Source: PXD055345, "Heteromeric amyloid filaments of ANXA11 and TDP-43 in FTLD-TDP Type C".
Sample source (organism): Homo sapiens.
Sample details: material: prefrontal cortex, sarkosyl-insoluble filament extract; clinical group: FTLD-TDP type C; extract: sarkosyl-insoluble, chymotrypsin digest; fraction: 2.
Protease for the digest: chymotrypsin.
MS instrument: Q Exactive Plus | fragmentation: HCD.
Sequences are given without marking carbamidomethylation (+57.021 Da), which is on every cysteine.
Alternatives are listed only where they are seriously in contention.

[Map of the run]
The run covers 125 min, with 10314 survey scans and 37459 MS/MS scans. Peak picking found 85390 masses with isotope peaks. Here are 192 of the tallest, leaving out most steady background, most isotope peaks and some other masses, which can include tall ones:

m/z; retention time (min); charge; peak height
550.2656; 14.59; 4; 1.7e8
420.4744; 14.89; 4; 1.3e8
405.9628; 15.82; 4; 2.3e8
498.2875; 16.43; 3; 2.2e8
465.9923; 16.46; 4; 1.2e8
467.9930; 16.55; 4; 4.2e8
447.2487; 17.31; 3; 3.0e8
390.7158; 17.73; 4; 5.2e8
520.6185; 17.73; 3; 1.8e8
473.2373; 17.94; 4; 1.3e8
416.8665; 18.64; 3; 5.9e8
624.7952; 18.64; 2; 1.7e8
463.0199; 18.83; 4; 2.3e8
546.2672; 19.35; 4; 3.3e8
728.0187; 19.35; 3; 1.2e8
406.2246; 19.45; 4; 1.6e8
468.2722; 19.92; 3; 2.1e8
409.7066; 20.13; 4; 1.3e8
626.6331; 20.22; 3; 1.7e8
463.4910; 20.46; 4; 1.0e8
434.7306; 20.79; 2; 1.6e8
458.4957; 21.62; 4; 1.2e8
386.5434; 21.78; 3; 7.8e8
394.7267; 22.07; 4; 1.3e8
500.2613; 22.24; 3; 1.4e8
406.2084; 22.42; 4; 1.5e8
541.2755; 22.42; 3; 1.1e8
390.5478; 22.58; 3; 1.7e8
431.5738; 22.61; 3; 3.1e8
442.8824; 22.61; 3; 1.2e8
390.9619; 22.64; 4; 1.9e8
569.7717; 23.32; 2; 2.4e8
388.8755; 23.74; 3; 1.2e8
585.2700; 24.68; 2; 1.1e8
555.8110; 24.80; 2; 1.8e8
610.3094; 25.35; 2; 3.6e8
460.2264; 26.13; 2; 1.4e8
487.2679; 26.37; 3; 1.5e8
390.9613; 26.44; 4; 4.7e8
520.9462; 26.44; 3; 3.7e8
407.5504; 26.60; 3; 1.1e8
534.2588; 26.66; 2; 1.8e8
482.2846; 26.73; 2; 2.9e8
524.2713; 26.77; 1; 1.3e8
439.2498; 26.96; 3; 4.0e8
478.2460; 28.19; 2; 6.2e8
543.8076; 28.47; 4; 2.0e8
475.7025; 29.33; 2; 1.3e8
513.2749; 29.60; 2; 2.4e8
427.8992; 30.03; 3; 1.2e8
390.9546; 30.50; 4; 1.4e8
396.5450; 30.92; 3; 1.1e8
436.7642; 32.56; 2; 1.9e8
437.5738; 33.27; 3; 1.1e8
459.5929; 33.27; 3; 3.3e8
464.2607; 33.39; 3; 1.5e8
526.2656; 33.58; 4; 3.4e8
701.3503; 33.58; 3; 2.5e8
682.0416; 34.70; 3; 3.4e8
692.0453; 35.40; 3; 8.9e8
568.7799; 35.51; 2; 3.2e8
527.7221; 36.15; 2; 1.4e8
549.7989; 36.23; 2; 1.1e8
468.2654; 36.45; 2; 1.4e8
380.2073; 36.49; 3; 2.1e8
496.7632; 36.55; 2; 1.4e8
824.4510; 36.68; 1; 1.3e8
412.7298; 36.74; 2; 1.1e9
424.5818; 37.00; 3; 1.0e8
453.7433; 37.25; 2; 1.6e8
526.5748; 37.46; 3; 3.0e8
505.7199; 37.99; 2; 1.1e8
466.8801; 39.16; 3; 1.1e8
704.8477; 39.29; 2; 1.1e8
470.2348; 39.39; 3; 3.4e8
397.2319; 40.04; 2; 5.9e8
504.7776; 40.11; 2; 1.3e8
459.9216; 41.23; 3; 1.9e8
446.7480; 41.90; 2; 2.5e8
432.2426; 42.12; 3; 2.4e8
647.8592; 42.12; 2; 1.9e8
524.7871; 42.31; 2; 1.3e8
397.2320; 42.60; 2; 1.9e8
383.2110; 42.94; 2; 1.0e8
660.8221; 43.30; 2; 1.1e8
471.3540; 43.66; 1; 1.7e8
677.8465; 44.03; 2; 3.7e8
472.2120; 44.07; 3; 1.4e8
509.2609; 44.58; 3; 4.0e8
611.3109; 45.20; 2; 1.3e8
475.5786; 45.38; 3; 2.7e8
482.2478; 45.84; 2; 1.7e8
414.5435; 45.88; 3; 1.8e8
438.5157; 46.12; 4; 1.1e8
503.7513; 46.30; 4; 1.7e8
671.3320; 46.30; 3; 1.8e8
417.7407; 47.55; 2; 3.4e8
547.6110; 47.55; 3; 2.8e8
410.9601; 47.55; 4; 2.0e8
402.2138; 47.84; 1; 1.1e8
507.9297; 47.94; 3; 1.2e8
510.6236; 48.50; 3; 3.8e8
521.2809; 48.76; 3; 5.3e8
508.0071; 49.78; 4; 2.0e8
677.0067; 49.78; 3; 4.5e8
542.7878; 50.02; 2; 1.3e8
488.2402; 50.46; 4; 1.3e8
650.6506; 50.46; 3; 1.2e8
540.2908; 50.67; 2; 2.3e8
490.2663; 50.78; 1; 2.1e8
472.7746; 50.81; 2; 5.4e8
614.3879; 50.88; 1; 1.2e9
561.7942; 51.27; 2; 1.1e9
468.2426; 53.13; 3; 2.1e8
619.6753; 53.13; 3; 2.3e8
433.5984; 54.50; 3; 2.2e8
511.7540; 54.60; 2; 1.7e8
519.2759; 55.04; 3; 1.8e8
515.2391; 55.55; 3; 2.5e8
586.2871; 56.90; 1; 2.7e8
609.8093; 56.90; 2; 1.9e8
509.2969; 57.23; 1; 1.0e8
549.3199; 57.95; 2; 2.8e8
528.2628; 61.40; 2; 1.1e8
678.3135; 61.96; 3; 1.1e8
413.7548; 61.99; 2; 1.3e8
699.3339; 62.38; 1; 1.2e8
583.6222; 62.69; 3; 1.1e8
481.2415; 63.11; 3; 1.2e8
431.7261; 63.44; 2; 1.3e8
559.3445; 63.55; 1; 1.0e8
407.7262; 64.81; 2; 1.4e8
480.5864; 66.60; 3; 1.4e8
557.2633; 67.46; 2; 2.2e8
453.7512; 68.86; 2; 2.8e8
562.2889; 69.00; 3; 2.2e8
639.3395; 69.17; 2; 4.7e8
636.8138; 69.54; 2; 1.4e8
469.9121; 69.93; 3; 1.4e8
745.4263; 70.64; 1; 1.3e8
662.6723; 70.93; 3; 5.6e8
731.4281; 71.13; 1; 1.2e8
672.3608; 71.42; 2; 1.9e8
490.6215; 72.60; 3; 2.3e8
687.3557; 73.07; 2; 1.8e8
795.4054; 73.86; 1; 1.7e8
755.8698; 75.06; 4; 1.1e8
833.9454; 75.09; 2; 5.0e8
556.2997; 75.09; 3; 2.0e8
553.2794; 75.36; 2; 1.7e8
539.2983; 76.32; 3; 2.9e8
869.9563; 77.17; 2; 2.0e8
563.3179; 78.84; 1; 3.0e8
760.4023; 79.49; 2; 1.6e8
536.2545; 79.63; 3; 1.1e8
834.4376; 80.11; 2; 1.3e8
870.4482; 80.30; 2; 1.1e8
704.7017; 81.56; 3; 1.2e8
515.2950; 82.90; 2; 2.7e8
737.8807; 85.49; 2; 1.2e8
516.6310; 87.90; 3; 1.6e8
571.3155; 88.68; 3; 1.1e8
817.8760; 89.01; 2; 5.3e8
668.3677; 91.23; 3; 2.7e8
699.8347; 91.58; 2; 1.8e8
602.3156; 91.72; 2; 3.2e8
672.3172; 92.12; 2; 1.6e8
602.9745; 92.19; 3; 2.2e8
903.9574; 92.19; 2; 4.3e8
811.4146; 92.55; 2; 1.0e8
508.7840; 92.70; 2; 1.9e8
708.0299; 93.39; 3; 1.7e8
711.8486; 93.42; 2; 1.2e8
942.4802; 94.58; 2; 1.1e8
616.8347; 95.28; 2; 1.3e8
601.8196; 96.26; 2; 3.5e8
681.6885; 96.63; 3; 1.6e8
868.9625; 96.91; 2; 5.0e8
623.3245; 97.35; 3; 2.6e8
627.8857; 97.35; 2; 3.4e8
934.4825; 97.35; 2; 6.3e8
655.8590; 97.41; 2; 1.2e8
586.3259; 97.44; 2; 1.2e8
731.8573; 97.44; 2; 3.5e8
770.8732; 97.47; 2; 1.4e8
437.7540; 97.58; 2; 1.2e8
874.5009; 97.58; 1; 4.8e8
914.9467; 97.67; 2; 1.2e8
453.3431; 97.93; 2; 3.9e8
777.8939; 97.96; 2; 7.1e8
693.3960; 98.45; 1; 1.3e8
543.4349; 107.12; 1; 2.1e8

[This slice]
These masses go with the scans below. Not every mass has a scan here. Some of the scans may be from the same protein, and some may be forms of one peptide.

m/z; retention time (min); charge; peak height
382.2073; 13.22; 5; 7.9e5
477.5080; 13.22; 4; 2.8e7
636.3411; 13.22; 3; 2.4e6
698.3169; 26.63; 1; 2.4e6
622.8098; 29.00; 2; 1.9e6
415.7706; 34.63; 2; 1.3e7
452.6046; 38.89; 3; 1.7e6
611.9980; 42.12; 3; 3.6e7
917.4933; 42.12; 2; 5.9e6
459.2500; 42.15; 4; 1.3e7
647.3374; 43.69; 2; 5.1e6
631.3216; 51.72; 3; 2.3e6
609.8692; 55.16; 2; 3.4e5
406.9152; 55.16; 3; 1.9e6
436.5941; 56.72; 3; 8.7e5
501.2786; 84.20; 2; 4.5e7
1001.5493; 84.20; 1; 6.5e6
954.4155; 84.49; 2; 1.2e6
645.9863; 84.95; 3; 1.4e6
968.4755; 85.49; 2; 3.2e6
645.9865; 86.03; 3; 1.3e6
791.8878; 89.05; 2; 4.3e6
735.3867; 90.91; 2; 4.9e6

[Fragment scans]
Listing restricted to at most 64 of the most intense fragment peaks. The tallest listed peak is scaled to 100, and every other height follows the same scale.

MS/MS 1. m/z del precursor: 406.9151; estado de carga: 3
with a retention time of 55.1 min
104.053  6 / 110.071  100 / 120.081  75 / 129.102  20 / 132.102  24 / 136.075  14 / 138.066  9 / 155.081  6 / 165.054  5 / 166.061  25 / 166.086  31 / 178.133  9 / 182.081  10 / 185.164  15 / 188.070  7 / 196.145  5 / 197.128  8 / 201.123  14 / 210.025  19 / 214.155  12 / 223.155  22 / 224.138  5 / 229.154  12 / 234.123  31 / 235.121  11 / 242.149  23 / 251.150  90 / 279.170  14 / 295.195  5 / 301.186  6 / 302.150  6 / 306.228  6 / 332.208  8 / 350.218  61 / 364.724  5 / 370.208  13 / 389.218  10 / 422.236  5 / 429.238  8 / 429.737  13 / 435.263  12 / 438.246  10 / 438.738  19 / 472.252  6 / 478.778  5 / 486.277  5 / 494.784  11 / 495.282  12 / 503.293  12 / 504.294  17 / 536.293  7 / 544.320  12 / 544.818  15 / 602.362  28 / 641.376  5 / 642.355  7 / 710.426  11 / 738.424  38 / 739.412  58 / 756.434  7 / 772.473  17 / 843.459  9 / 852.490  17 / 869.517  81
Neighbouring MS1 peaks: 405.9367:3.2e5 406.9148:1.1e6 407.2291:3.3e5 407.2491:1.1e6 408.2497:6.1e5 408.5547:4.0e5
ID: VLHPGIVRTNL - firm, 98%
Fragment ions: imm. H at 110.071; y8 at 869.517; b3 at 350.218; y5 at 602.362; y1 at 132.102; y7 at 772.473; b5 at 504.294; y8-17 at 852.490; b10(2+) M+1 at 544.818; a2 at 185.164; y4 at 503.293; y9-17(2+) at 495.282; b10(2+) at 544.320; y8(2+) at 435.263; y9-18(2+) at 494.784; b3-18 at 332.208; b5-18 at 486.277; b4(2+) at 224.138

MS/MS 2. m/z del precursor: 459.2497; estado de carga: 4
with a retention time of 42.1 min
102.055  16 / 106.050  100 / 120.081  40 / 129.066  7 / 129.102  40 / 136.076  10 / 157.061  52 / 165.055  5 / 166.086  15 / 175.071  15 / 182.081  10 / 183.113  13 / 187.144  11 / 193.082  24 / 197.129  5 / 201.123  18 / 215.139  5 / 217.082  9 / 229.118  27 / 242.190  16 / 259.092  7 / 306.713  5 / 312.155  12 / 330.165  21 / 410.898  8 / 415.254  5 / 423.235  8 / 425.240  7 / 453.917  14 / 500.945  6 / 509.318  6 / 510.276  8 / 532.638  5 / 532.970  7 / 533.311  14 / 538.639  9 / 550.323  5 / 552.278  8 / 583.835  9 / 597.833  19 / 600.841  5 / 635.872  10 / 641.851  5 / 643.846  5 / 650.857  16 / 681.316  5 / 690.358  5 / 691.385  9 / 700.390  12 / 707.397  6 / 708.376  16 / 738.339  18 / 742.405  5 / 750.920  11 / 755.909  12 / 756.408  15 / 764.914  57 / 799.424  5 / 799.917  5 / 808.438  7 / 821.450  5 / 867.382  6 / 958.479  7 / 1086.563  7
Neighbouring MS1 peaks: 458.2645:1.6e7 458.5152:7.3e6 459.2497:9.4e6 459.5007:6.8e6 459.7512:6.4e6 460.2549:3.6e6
ID: LDTLKKLNKTDEEISS - good, 90%
Fragment ions: y1 at 106.050; b13(2+) at 764.914; b2 at 229.118; y2 at 193.082; b3 at 330.165; a2 at 201.123; imm. E at 102.055; y2-18 at 175.071; b13-17(2+) at 756.408; b12(2+) at 700.390; b3-18 at 312.155; b13-18(2+) at 755.909; internal TL-28 at 187.144; b11(2+) at 635.872; internal DT at 217.082; b12-18(2+) at 691.385; b13(3+) at 510.276; b4-18 at 425.240; internal EE at 259.092; internal TL-18 at 197.129; internal TL at 215.139; b14(2+) at 821.450
Probably mixed in: RKLLEGEETRF/3 at m/z 459.92, with y1 at 166.086; y3 at 423.235; y4 at 552.278; y5 at 681.316; y6 at 738.339; y7 at 867.382

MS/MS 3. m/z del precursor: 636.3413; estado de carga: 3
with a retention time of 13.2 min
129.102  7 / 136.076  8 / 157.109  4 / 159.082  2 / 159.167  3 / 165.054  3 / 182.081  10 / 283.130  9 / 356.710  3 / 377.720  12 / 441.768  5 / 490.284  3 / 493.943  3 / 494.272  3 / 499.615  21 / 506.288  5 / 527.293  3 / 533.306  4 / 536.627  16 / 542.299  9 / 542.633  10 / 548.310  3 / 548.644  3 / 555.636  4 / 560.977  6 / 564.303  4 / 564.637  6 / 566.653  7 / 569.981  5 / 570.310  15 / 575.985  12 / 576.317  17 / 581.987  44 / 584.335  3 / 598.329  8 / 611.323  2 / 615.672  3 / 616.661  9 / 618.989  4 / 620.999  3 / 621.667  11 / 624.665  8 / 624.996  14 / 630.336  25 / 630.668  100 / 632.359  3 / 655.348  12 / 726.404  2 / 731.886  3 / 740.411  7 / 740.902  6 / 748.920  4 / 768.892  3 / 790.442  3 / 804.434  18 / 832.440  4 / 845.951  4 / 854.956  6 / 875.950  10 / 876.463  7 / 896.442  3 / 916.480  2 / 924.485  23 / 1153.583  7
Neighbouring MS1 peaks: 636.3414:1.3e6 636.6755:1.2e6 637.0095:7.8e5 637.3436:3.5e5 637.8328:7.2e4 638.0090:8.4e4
ID: RSKPERKERISEQTY - firm, 99%
Fragment ions: p-17(3+) at 630.668; p-18(3+) at 630.336; b13-17(2+) at 804.434; y10(2+) at 655.348; b6(2+) at 377.720; y1 at 182.081; y14(2+) at 875.950; y2 at 283.130; b5 at 598.329; imm. Y at 136.076; b12-17(2+) at 740.411; y9 at 1153.583; b14-17(2+) at 854.956; b7(2+) at 441.768; b8(2+) at 506.288; y13(2+) at 832.440; b12(2+) at 748.920; b9(2+) at 584.335; b10-17(2+) at 632.359; y7 at 896.442

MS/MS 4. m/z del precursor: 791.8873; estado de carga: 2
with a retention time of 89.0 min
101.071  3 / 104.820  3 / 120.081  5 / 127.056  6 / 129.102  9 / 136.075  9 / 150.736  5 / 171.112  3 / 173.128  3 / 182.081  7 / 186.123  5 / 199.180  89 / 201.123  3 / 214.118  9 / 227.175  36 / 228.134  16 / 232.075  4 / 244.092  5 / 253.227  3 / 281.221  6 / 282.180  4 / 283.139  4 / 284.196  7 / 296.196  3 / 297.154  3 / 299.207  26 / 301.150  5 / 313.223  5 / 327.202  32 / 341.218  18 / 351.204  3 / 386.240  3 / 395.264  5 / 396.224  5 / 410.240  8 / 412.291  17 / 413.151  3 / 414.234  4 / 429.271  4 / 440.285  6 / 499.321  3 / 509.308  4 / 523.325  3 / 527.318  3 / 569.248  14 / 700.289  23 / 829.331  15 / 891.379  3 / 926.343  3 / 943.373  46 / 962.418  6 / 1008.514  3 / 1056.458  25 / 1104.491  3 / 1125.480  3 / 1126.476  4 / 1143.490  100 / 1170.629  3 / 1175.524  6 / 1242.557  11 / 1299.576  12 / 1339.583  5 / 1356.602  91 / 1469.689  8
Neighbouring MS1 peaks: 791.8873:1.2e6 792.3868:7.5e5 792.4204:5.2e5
ID: ILGGVSLNEMRCAY - firm, 99%
Fragment ions: y9 at 1143.490; y12 at 1356.602; a2 at 199.180; y7 at 943.373; b2 at 227.175; internal LGGV at 327.202; y8 at 1056.458; y5 at 700.289; b4 at 341.218; a5 at 412.291; internal LN at 228.134; y6 at 829.331; y4 at 569.248; y11 at 1299.576; y10 at 1242.557; imm. Y at 136.075; internal GGV at 214.118; y13 at 1469.689; b3 at 284.196; y1 at 182.081; b5 at 440.285; y12-17 at 1339.583; a4 at 313.223; internal GGVS at 301.150; internal NE at 244.092; internal CA at 232.075; internal VSLN at 414.234; y9-18 M+1 at 1126.476; b6-18 at 509.308; a6 at 499.321; internal LG at 171.112; y9-18 at 1125.480; b11 at 1170.629; internal SL at 201.123; b6 at 527.318; y3 at 413.151; internal SL-28 at 173.128; y7-17 at 926.343

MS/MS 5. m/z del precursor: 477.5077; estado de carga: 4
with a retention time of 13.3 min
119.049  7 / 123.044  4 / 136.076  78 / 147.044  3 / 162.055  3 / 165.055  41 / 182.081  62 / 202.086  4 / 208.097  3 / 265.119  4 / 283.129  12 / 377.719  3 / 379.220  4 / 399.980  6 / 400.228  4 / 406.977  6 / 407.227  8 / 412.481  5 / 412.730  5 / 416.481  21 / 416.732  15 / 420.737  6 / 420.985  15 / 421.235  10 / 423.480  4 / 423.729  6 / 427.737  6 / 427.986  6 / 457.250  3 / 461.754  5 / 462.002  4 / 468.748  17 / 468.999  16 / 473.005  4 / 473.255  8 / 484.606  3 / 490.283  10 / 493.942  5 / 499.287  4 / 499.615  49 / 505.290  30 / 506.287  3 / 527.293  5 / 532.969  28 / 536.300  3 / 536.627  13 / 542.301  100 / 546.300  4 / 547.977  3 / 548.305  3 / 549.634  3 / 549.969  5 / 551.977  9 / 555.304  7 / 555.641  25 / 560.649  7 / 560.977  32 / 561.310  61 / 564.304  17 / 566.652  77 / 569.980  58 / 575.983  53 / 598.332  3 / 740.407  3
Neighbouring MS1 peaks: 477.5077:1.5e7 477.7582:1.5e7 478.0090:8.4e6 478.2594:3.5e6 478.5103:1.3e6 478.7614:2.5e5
Same neutral mass as scan 3, at another charge and at about the same time. Recurring here: that scan's b5, b6(2+), b8(2+), y1 and y2.
ID: RSKPERKERISEQTY - firm, 99%
Fragment ions: b13(3+) at 542.301; imm. Y at 136.076; y1 at 182.081; b14(3+) at 575.983; b12(3+) at 499.615; y2 at 283.129; p-17(4+) at 473.255; p-18(4+) at 473.005; y2-18 at 265.119; b8(2+) at 506.287; b12-17(2+) at 740.407; b6(2+) at 377.719; b5 at 598.332

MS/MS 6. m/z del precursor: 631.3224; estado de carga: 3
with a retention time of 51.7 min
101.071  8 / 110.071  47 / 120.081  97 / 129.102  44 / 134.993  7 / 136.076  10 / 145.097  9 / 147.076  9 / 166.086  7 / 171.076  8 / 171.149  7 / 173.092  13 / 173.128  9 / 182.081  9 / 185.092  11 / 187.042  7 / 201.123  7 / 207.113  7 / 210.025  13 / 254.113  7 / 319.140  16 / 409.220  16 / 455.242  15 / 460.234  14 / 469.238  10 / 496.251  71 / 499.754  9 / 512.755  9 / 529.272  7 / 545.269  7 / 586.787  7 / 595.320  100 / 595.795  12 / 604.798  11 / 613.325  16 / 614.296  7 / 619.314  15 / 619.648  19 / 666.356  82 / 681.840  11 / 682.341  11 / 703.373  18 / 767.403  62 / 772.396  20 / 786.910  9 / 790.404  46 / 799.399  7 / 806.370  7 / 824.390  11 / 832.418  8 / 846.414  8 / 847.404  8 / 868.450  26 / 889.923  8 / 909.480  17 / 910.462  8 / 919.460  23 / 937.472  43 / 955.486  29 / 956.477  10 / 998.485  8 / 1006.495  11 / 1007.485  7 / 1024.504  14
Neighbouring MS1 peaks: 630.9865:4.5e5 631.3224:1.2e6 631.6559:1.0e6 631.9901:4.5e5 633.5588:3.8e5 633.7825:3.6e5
ID: ISTRSSASFSTTAVSARY - firm, 99%
Fragment ions: y5 at 595.320; imm. F at 120.081; y6 at 666.356; y4 at 496.251; y7 at 767.403; b8 at 790.404; b9 at 937.472; y9 at 955.486; y8 at 868.450; b9-18 at 919.460; b8-18 at 772.396; b7 at 703.373; a9 at 909.480; y3 at 409.220; b10 at 1024.504; b9-18(2+) at 460.234; internal TA at 173.092; b12-18(2+) at 604.798; b10-18 at 1006.495; b9(2+) at 469.238; imm. Y at 136.076; b10(2+) at 512.755; y1 at 182.081; a2 at 173.128; internal TA-28 at 145.097; y16(2+) at 846.414; y11-17(2+) at 586.787; b2 at 201.123; b10-17 at 1007.485

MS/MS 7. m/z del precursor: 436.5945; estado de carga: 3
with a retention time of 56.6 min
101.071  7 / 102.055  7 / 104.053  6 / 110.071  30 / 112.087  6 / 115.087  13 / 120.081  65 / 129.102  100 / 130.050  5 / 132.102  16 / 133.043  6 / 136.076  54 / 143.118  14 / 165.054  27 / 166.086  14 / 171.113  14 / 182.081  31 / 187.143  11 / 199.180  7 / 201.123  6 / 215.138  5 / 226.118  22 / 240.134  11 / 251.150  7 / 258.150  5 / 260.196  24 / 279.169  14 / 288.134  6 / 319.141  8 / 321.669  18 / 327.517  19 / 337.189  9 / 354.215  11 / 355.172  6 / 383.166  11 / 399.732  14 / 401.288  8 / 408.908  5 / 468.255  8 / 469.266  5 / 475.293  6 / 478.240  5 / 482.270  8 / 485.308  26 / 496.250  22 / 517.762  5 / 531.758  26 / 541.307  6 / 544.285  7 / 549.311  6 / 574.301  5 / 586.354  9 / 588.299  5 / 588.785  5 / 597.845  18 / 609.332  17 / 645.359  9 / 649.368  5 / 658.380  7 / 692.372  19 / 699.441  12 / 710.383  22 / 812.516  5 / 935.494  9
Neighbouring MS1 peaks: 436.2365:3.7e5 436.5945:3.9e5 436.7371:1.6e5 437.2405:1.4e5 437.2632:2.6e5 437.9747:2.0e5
ID: IGSTHILTPQKL - firm, 99%
Fragment ions: imm. H at 110.071; y4 at 485.308; y2 at 260.196; b5 at 496.250; y11(2+) at 597.845; b6 at 609.332; y1 at 132.102; b2 at 171.113; a2 at 143.118; y6 at 699.441; b3-18 at 240.134; internal GSTH at 383.166; internal PQK at 354.215; y5 at 586.354; a5 at 468.255; imm. Q at 101.071; y8(2+) at 475.293; y7 at 812.516; b5-18 at 478.240

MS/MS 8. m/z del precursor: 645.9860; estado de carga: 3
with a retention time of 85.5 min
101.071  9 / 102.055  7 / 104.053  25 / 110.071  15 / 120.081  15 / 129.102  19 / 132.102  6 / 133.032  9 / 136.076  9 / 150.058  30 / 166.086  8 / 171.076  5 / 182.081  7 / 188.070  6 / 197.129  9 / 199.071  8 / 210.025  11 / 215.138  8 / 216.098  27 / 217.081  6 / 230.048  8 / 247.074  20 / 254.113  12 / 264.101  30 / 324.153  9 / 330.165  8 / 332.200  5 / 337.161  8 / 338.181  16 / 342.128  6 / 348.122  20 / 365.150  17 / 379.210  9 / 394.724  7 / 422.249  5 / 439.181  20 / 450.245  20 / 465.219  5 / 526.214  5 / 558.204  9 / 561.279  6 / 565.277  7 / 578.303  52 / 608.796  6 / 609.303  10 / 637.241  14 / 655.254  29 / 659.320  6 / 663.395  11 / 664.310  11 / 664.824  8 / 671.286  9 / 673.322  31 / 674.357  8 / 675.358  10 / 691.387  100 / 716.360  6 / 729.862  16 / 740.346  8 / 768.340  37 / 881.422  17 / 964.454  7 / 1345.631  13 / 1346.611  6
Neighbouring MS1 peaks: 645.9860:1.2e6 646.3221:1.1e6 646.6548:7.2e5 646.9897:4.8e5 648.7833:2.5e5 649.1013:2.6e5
ID: IQHAQIPPEDSEIITNM - firm, 99%
Fragment ions: b6 at 691.387; b5 at 578.303; b12(2+) at 673.322; y1 at 150.058; y2 at 264.101; internal PPEDSE at 655.254; internal TN at 216.098; imm. M at 104.053; internal PPED at 439.181; y2-17 at 247.074; b4 at 450.245; y3-17 at 348.122; y3 at 365.150; b13(2+) at 729.862; imm. H at 110.071; b12 at 1345.631; a6 at 663.395; b12-18(2+) at 664.310; b3 at 379.210; internal IT-18 at 197.129; internal PEDSE at 558.204; internal PEDSEI at 671.286; imm. Q at 101.071; internal PPE at 324.153; internal QHA at 337.161; internal IT at 215.138; internal SE-18 at 199.071; b6-17 at 674.357; internal SEI at 330.165; imm. E at 102.055; b10(2+) at 565.277; b7(2+) at 394.724; internal PED at 342.128; internal SE at 217.081; b11(2+) at 608.796; b5-17 at 561.279; a4 at 422.249; internal QHAQ at 465.219; internal PPEDS at 526.214

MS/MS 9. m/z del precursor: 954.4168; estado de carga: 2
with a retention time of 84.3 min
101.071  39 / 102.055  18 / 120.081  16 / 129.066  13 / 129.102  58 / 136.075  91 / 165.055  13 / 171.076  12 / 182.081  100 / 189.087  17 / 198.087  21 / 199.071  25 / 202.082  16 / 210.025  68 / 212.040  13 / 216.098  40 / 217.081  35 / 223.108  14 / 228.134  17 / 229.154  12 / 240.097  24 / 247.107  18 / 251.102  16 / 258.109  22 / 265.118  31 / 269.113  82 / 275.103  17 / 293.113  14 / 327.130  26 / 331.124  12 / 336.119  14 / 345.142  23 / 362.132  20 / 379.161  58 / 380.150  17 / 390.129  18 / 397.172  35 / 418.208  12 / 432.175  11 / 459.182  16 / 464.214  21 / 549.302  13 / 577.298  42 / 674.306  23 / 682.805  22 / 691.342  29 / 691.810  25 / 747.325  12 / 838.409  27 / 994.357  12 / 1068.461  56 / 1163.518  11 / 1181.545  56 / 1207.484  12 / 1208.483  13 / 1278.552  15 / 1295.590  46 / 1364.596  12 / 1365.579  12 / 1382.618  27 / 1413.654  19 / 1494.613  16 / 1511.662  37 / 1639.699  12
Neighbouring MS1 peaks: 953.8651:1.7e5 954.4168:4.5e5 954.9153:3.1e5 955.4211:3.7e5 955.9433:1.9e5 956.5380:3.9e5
ID: KYGDINFDDLNSEQSY - firm, 99%
Fragment ions: y1 at 182.081; imm. Y at 136.075; y2 at 269.113; y3-18 at 379.161; b9 at 1068.461; b10 at 1181.545; b11 at 1295.590; b5 at 577.298; internal QS at 216.098; imm. Q at 101.071; b13 at 1511.662; y3 at 397.172; internal SE at 217.081; b6 at 691.342; b12 at 1382.618; b7 at 838.409; internal SEQ-18 at 327.130; internal SE-18 at 199.071; b12(2+) at 691.810; internal EQ-18 at 240.097; internal SEQ at 345.142; b6-17 at 674.306; b12-18(2+) at 682.805; internal EQ at 258.109; b4 at 464.214; internal QS-18 at 198.087; imm. E at 102.055; internal SE-28 at 189.087; internal IN at 228.134; imm. F at 120.081; y2-18 at 251.102; internal NS at 202.082; internal NSEQ at 459.182; b11-17 at 1278.552; internal YGD at 336.119; a5 at 549.302; b12-18 at 1364.596; internal NSE at 331.124; b13-18(2+) at 747.325; b12-17 at 1365.579; internal SEQS at 432.175

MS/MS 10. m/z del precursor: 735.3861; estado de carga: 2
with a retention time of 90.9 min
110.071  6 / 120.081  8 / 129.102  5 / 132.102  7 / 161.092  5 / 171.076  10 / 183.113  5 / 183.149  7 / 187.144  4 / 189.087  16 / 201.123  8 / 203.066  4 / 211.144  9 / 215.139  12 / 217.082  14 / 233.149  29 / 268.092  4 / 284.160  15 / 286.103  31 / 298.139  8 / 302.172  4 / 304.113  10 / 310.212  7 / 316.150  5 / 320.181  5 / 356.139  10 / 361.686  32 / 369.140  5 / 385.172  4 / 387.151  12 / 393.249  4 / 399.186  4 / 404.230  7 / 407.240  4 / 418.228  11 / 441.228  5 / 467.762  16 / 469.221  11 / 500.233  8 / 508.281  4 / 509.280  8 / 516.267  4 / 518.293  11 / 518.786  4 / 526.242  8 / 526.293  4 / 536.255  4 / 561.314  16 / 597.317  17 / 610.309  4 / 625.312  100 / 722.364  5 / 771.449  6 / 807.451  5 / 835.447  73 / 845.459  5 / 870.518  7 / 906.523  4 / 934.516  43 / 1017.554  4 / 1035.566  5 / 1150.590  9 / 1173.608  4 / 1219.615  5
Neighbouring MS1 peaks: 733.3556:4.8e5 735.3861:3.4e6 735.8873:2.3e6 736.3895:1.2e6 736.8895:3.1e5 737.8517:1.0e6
ID: M[Oxidation]AHLGVPIVTDSTL - good, 95%
Fragment ions: b6 at 625.312; b8 at 835.447; b9 at 934.516; b7(2+) at 361.686; internal TDS-18 at 286.103; y2 at 233.149; a6 at 597.317; internal ST at 189.087; b9(2+) at 467.762; b6-64 at 561.314; internal TD at 217.082; y2-18 at 215.139; b4 at 469.221; b8(2+) at 418.228; internal ST-18 at 171.076; b3 at 356.139; internal TDS at 304.113; internal PI at 211.144; b11 at 1150.590; b5 at 526.242; internal VT at 201.123; b10-18(2+) at 509.280; internal VTD-18 at 298.139; b9-64 at 870.518; internal PI-28 at 183.149; internal VPI at 310.212; y1 at 132.102; b8-64 at 771.449; imm. H at 110.071; a8 at 807.451; internal VTD at 316.150; y3 at 320.181; b10 at 1035.566; a4 at 441.228; internal VT-18 at 183.113; b12-18 at 1219.615; internal ST-28 at 161.092; b7 at 722.364; y8 at 845.459; internal HLGV at 407.240; y5 at 536.255; b12-18(2+) at 610.309; internal DS at 203.066; y3-18 at 302.172; b10-18 at 1017.554; a9 at 906.523

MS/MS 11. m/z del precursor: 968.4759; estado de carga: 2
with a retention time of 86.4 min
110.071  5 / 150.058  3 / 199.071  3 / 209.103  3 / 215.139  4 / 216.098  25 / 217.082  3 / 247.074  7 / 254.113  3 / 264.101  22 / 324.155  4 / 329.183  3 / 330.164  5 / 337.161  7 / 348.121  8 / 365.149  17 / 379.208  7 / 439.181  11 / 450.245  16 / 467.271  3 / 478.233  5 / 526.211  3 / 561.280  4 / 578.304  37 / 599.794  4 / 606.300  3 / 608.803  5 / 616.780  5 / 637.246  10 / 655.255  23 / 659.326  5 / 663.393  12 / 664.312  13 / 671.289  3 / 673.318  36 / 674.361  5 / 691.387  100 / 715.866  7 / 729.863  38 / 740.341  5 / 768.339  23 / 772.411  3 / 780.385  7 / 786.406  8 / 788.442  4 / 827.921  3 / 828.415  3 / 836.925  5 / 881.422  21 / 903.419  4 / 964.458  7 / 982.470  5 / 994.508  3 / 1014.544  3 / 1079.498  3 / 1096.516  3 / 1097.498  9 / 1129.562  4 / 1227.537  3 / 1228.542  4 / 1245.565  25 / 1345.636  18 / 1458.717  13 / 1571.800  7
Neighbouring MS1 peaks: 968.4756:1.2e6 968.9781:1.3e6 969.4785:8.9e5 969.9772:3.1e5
Same neutral mass as scan 8, in a different charge state. Recurring here: scan 8's b6, b11(2+), b12, b12(2+), b13(2+), y1, y2 and y3.
ID: IQHAQIPPEDSEIITNM - firm, 99%
Fragment ions: b6 at 691.387; b13(2+) at 729.863; b5 at 578.304; b12(2+) at 673.318; internal TN at 216.098; y11 at 1245.565; internal PPEDSE at 655.255; y2 at 264.101; b12 at 1345.636; y3 at 365.149; b4 at 450.245; b12-18(2+) at 664.312; b13 at 1458.717; a6 at 663.393; internal PPED at 439.181; y3-17 at 348.121; b14(2+) at 786.406; y2-17 at 247.074; b14 at 1571.800; b3 at 379.208; internal QHA at 337.161; b15(2+) at 836.925; imm. H at 110.071; internal SEI at 330.164; b11(2+) at 608.803; b6-17 at 674.361; y4 at 478.233; internal PPE at 324.155; y11-17 at 1228.542; internal IT at 215.139; b7 at 788.442; y16-17(2+) at 903.419; b5-17 at 561.280; b11-18(2+) at 599.794; b10 at 1129.562; b15-17(2+) at 828.415; internal HA at 209.103; internal PPEDS at 526.211; internal SE at 217.082; internal PEDSEI at 671.289; internal ITN at 329.183; internal SE-18 at 199.071; b9 at 1014.544; y1 at 150.058; b15-18(2+) at 827.921

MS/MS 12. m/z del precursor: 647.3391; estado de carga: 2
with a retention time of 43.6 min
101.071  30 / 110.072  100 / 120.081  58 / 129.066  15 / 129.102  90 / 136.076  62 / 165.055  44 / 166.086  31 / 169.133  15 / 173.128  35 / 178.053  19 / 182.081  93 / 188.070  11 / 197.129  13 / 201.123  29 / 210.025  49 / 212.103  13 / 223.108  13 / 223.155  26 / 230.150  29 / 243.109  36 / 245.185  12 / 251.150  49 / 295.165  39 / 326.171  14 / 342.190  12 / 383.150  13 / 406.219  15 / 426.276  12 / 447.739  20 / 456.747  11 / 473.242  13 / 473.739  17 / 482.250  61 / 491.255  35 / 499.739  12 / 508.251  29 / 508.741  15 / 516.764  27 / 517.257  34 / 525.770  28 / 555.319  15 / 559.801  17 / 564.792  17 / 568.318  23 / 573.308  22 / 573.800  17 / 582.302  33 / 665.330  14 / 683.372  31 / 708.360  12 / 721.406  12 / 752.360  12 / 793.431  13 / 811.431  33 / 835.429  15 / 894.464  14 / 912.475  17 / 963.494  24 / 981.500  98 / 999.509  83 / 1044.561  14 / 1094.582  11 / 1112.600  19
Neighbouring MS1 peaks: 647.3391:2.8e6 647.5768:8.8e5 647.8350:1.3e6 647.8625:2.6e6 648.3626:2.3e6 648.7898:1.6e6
ID: KTPVEGAQTSIY - firm, 99%
Fragment ions: b10-18 at 981.500; y1 at 182.081; b10 at 999.509; imm. Y at 136.076; y2 at 295.165; b10-18(2+) at 491.255; b8 at 811.431; b7 at 683.372; imm. Q at 101.071; b2 at 230.150; b9-18(2+) at 447.739; b11 at 1112.600; b9 at 912.475; b8(2+) at 406.219; internal PVE at 326.171; b9-18 at 894.464; b7(2+) at 342.190; b9(2+) at 456.747; b11-18 at 1094.582

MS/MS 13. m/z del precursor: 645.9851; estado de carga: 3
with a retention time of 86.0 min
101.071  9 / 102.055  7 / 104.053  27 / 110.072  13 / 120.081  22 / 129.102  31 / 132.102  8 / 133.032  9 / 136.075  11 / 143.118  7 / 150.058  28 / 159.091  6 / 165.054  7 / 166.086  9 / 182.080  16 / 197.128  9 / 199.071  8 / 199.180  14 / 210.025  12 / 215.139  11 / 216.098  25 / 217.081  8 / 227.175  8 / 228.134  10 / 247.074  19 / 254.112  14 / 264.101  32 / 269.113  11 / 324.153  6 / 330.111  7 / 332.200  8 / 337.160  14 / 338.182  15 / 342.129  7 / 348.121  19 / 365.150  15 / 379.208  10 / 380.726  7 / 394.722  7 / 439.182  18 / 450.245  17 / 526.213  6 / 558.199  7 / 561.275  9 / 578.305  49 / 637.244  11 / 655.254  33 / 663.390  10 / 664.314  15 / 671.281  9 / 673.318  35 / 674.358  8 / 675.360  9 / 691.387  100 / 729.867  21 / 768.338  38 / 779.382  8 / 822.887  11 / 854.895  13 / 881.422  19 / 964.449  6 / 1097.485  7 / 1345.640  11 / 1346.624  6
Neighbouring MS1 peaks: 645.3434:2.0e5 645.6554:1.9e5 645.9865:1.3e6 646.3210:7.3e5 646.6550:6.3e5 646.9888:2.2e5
Same precursor as scan 8. The peaks in common include that scan's b6, b7(2+), b12, b12(2+), b13(2+), y1, y2 and y3.
ID: IQHAQIPPEDSEIITNM - firm, 99%
Fragment ions: b6 at 691.387; b5 at 578.305; b12(2+) at 673.318; internal PPEDSE at 655.254; y2 at 264.101; y1 at 150.058; imm. M at 104.053; internal TN at 216.098; b13(2+) at 729.867; y3-17 at 348.121; y2-17 at 247.074; internal PPED at 439.182; b4 at 450.245; y3 at 365.150; b12-18(2+) at 664.314; internal QHA at 337.160; internal II-28 at 199.180; imm. H at 110.072; b12 at 1345.640; internal IT at 215.139; a6 at 663.390; b3 at 379.208; internal IT-18 at 197.128; imm. Q at 101.071; b5-17 at 561.275; b6-17 at 674.358; internal SE-18 at 199.071; internal II at 227.175; internal SE at 217.081; b7(2+) at 394.722; internal PED at 342.129; internal PEDSE at 558.199; imm. E at 102.055; internal PPE at 324.153; internal PPEDS at 526.213

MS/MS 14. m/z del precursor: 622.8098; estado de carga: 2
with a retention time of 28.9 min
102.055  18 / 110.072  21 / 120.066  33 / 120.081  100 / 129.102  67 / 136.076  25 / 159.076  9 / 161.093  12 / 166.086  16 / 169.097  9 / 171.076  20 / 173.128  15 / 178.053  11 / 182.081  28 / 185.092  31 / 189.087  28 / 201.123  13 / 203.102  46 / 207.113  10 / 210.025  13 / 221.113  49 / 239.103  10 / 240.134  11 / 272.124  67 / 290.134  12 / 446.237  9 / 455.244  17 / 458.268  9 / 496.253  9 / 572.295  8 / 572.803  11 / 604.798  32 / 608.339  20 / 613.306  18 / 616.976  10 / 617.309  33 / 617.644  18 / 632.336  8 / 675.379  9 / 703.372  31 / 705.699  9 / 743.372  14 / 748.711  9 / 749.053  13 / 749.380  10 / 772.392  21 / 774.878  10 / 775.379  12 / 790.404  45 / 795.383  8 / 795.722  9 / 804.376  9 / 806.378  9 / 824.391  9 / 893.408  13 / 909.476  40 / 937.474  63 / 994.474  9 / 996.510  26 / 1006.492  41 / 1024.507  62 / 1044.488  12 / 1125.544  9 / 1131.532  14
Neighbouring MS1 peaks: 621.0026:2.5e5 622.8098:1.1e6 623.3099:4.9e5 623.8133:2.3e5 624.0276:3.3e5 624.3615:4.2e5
Compared with scan 6, this peptide measures about 647.34 Da lighter. Recurring here: scan 6's b2, b7, b8, b9 and b10. Moved by the same mass: that scan's y7 to 120.066 (y1 here), y8 to 221.113 (y2 here).
ID: ISTRSSASFSTT - firm, 99%
Fragment ions: imm. F at 120.081; b9 at 937.474; b10 at 1024.507; y2 at 221.113; y2-18 at 203.102; b8 at 790.404; b10-18 at 1006.492; a9 at 909.476; y1 at 120.066; b7 at 703.372; internal ST at 189.087; a10 at 996.510; b8-18 at 772.392; internal ST-18 at 171.076; y1-18 at 102.055; a2 at 173.128; y11 at 1131.532; b2 at 201.123; internal ST-28 at 161.093; y10 at 1044.488; y3-18 at 290.134; internal SA at 159.076; b4 at 458.268; a7 at 675.379; b11 at 1125.544; b6 at 632.336

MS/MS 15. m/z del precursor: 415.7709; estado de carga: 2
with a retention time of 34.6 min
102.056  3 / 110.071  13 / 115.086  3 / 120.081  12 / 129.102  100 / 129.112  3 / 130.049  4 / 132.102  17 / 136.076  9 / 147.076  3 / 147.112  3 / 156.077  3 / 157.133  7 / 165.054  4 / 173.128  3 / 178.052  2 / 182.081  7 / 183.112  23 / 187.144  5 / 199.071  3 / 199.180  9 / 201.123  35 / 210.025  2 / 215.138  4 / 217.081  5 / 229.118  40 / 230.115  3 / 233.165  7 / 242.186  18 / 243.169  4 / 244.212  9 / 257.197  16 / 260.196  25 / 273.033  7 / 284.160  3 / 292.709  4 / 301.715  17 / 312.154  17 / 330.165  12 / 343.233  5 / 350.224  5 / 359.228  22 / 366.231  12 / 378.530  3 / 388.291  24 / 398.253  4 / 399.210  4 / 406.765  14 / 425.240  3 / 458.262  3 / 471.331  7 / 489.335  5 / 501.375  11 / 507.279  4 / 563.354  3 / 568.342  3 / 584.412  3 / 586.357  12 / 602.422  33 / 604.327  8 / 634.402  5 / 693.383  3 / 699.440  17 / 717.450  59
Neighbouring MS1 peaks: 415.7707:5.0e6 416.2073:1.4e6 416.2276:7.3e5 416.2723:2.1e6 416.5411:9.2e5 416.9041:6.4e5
ID: LDTLKKL - good, 95%
Fragment ions: y6 at 717.450; b2 at 229.118; a2 at 201.123; y5 at 602.422; y2 at 260.196; y3 at 388.291; y6(2+) at 359.228; y2-18 at 242.186; b6 at 699.440; y5(2+) at 301.715; b3-18 at 312.154; y1 at 132.102; internal KK at 257.197; p-18(2+) at 406.765; b3 at 330.165; y4 at 501.375; internal TLKK at 471.331; internal TL-28 at 187.144; b6(2+) at 350.224; internal TLK at 343.233; internal DT at 217.081; y5-18(2+) at 292.709; internal TL at 215.138; y2-17 at 243.169; internal DTLK at 458.262; b4-18 at 425.240; y5-18 at 584.412; internal DT-18 at 199.071

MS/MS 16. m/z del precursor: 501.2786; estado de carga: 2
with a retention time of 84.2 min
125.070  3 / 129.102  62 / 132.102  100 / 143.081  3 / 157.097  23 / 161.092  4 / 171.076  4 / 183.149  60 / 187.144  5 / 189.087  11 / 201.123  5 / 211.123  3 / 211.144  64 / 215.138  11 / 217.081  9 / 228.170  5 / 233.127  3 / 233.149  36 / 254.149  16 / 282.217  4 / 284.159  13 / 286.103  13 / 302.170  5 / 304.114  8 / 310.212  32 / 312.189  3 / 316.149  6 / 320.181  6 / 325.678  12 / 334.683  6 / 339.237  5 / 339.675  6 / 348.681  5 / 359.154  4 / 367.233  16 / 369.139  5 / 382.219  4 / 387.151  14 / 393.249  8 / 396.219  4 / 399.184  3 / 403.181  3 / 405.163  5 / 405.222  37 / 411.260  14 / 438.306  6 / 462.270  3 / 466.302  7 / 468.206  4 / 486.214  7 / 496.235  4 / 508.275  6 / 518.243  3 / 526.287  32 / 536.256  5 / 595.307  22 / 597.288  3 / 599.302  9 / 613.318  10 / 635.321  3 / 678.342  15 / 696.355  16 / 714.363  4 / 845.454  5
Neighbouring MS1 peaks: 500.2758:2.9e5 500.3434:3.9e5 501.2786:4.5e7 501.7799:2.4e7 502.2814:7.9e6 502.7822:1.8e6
Against scan 10, this peptide measures about 468.22 Da lighter. Recurring here: that scan's y1, y2, y3, y5 and y8. Shifted by that mass: that scan's b6 to 157.097 (b2 here), b7 to 254.149 (b3 here), b8 to 367.233 (b4 here), b9 to 466.302 (b5 here).
ID: GVPIVTDSTL - firm, 99%
Fragment ions: y1 at 132.102; a2 at 129.102; y2 at 233.149; internal PIVTD at 526.287; internal VPI at 310.212; b2 at 157.097; b4 at 367.233; b3 at 254.149; internal PIVT at 411.260; internal TDS-18 at 286.103; y2-18 at 215.138; internal PIVTDS at 613.318; internal TDS at 304.114; b5 at 466.302; a5 at 438.306; internal VTD at 316.149; y3 at 320.181; a4 at 339.237; y3-18 at 302.170; y5 at 536.256; internal TDST at 405.163; y8 at 845.454; y5-18 at 518.243; y6 at 635.321; internal VTDS at 403.181

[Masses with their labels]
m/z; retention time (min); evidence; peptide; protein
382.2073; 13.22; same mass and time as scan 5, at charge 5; RSKPERKERISEQTY; STXBP1
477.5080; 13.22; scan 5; RSKPERKERISEQTY; STXBP1
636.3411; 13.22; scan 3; RSKPERKERISEQTY; STXBP1
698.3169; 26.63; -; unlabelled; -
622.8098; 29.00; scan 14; ISTRSSASFSTT; STXBP1
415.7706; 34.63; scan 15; LDTLKKL; STXBP1 (or a close relative)
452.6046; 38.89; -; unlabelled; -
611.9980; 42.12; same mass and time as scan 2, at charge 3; LDTLKKLNKTDEEISS; STXBP1
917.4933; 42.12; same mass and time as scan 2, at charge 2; LDTLKKLNKTDEEISS; STXBP1
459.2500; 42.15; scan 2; LDTLKKLNKTDEEISS; STXBP1
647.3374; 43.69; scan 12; KTPVEGAQTSIY; RDH14
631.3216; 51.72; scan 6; ISTRSSASFSTTAVSARY; STXBP1
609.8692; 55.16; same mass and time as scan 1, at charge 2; VLHPGIVRTNL; RDH14
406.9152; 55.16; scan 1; VLHPGIVRTNL; RDH14
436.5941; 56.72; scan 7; IGSTHILTPQKL; STXBP1
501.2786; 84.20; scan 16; GVPIVTDSTL; STXBP1
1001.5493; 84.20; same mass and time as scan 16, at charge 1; GVPIVTDSTL; STXBP1
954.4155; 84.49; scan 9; KYGDINFDDLNSEQSY; RDH14
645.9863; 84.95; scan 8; IQHAQIPPEDSEIITNM; STXBP1
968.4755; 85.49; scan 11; IQHAQIPPEDSEIITNM; STXBP1
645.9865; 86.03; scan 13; IQHAQIPPEDSEIITNM; STXBP1
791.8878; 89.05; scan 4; ILGGVSLNEMRCAY; STXBP1
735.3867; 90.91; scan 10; M[Oxidation]AHLGVPIVTDSTL; STXBP1

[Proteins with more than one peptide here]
- Scans 1, 9 and 12: 3 peptides of Retinol dehydrogenase 14 (RDH14, Q9HBH5). These scans cover residues 196-211, 244-254 and 277-288 of its 336 residues.
- Scans 2, 3, 4, 5, 6, 7, 8, 10, 11, 13, 14, 15 and 16: 10 peptides of Syntaxin-binding protein 1 (STXBP1, P61764). These scans cover residues 427-456, 459-473, 502-519, 541-554 and 567-594 of its 594 residues. 1 of the peptides could also come from a close relative.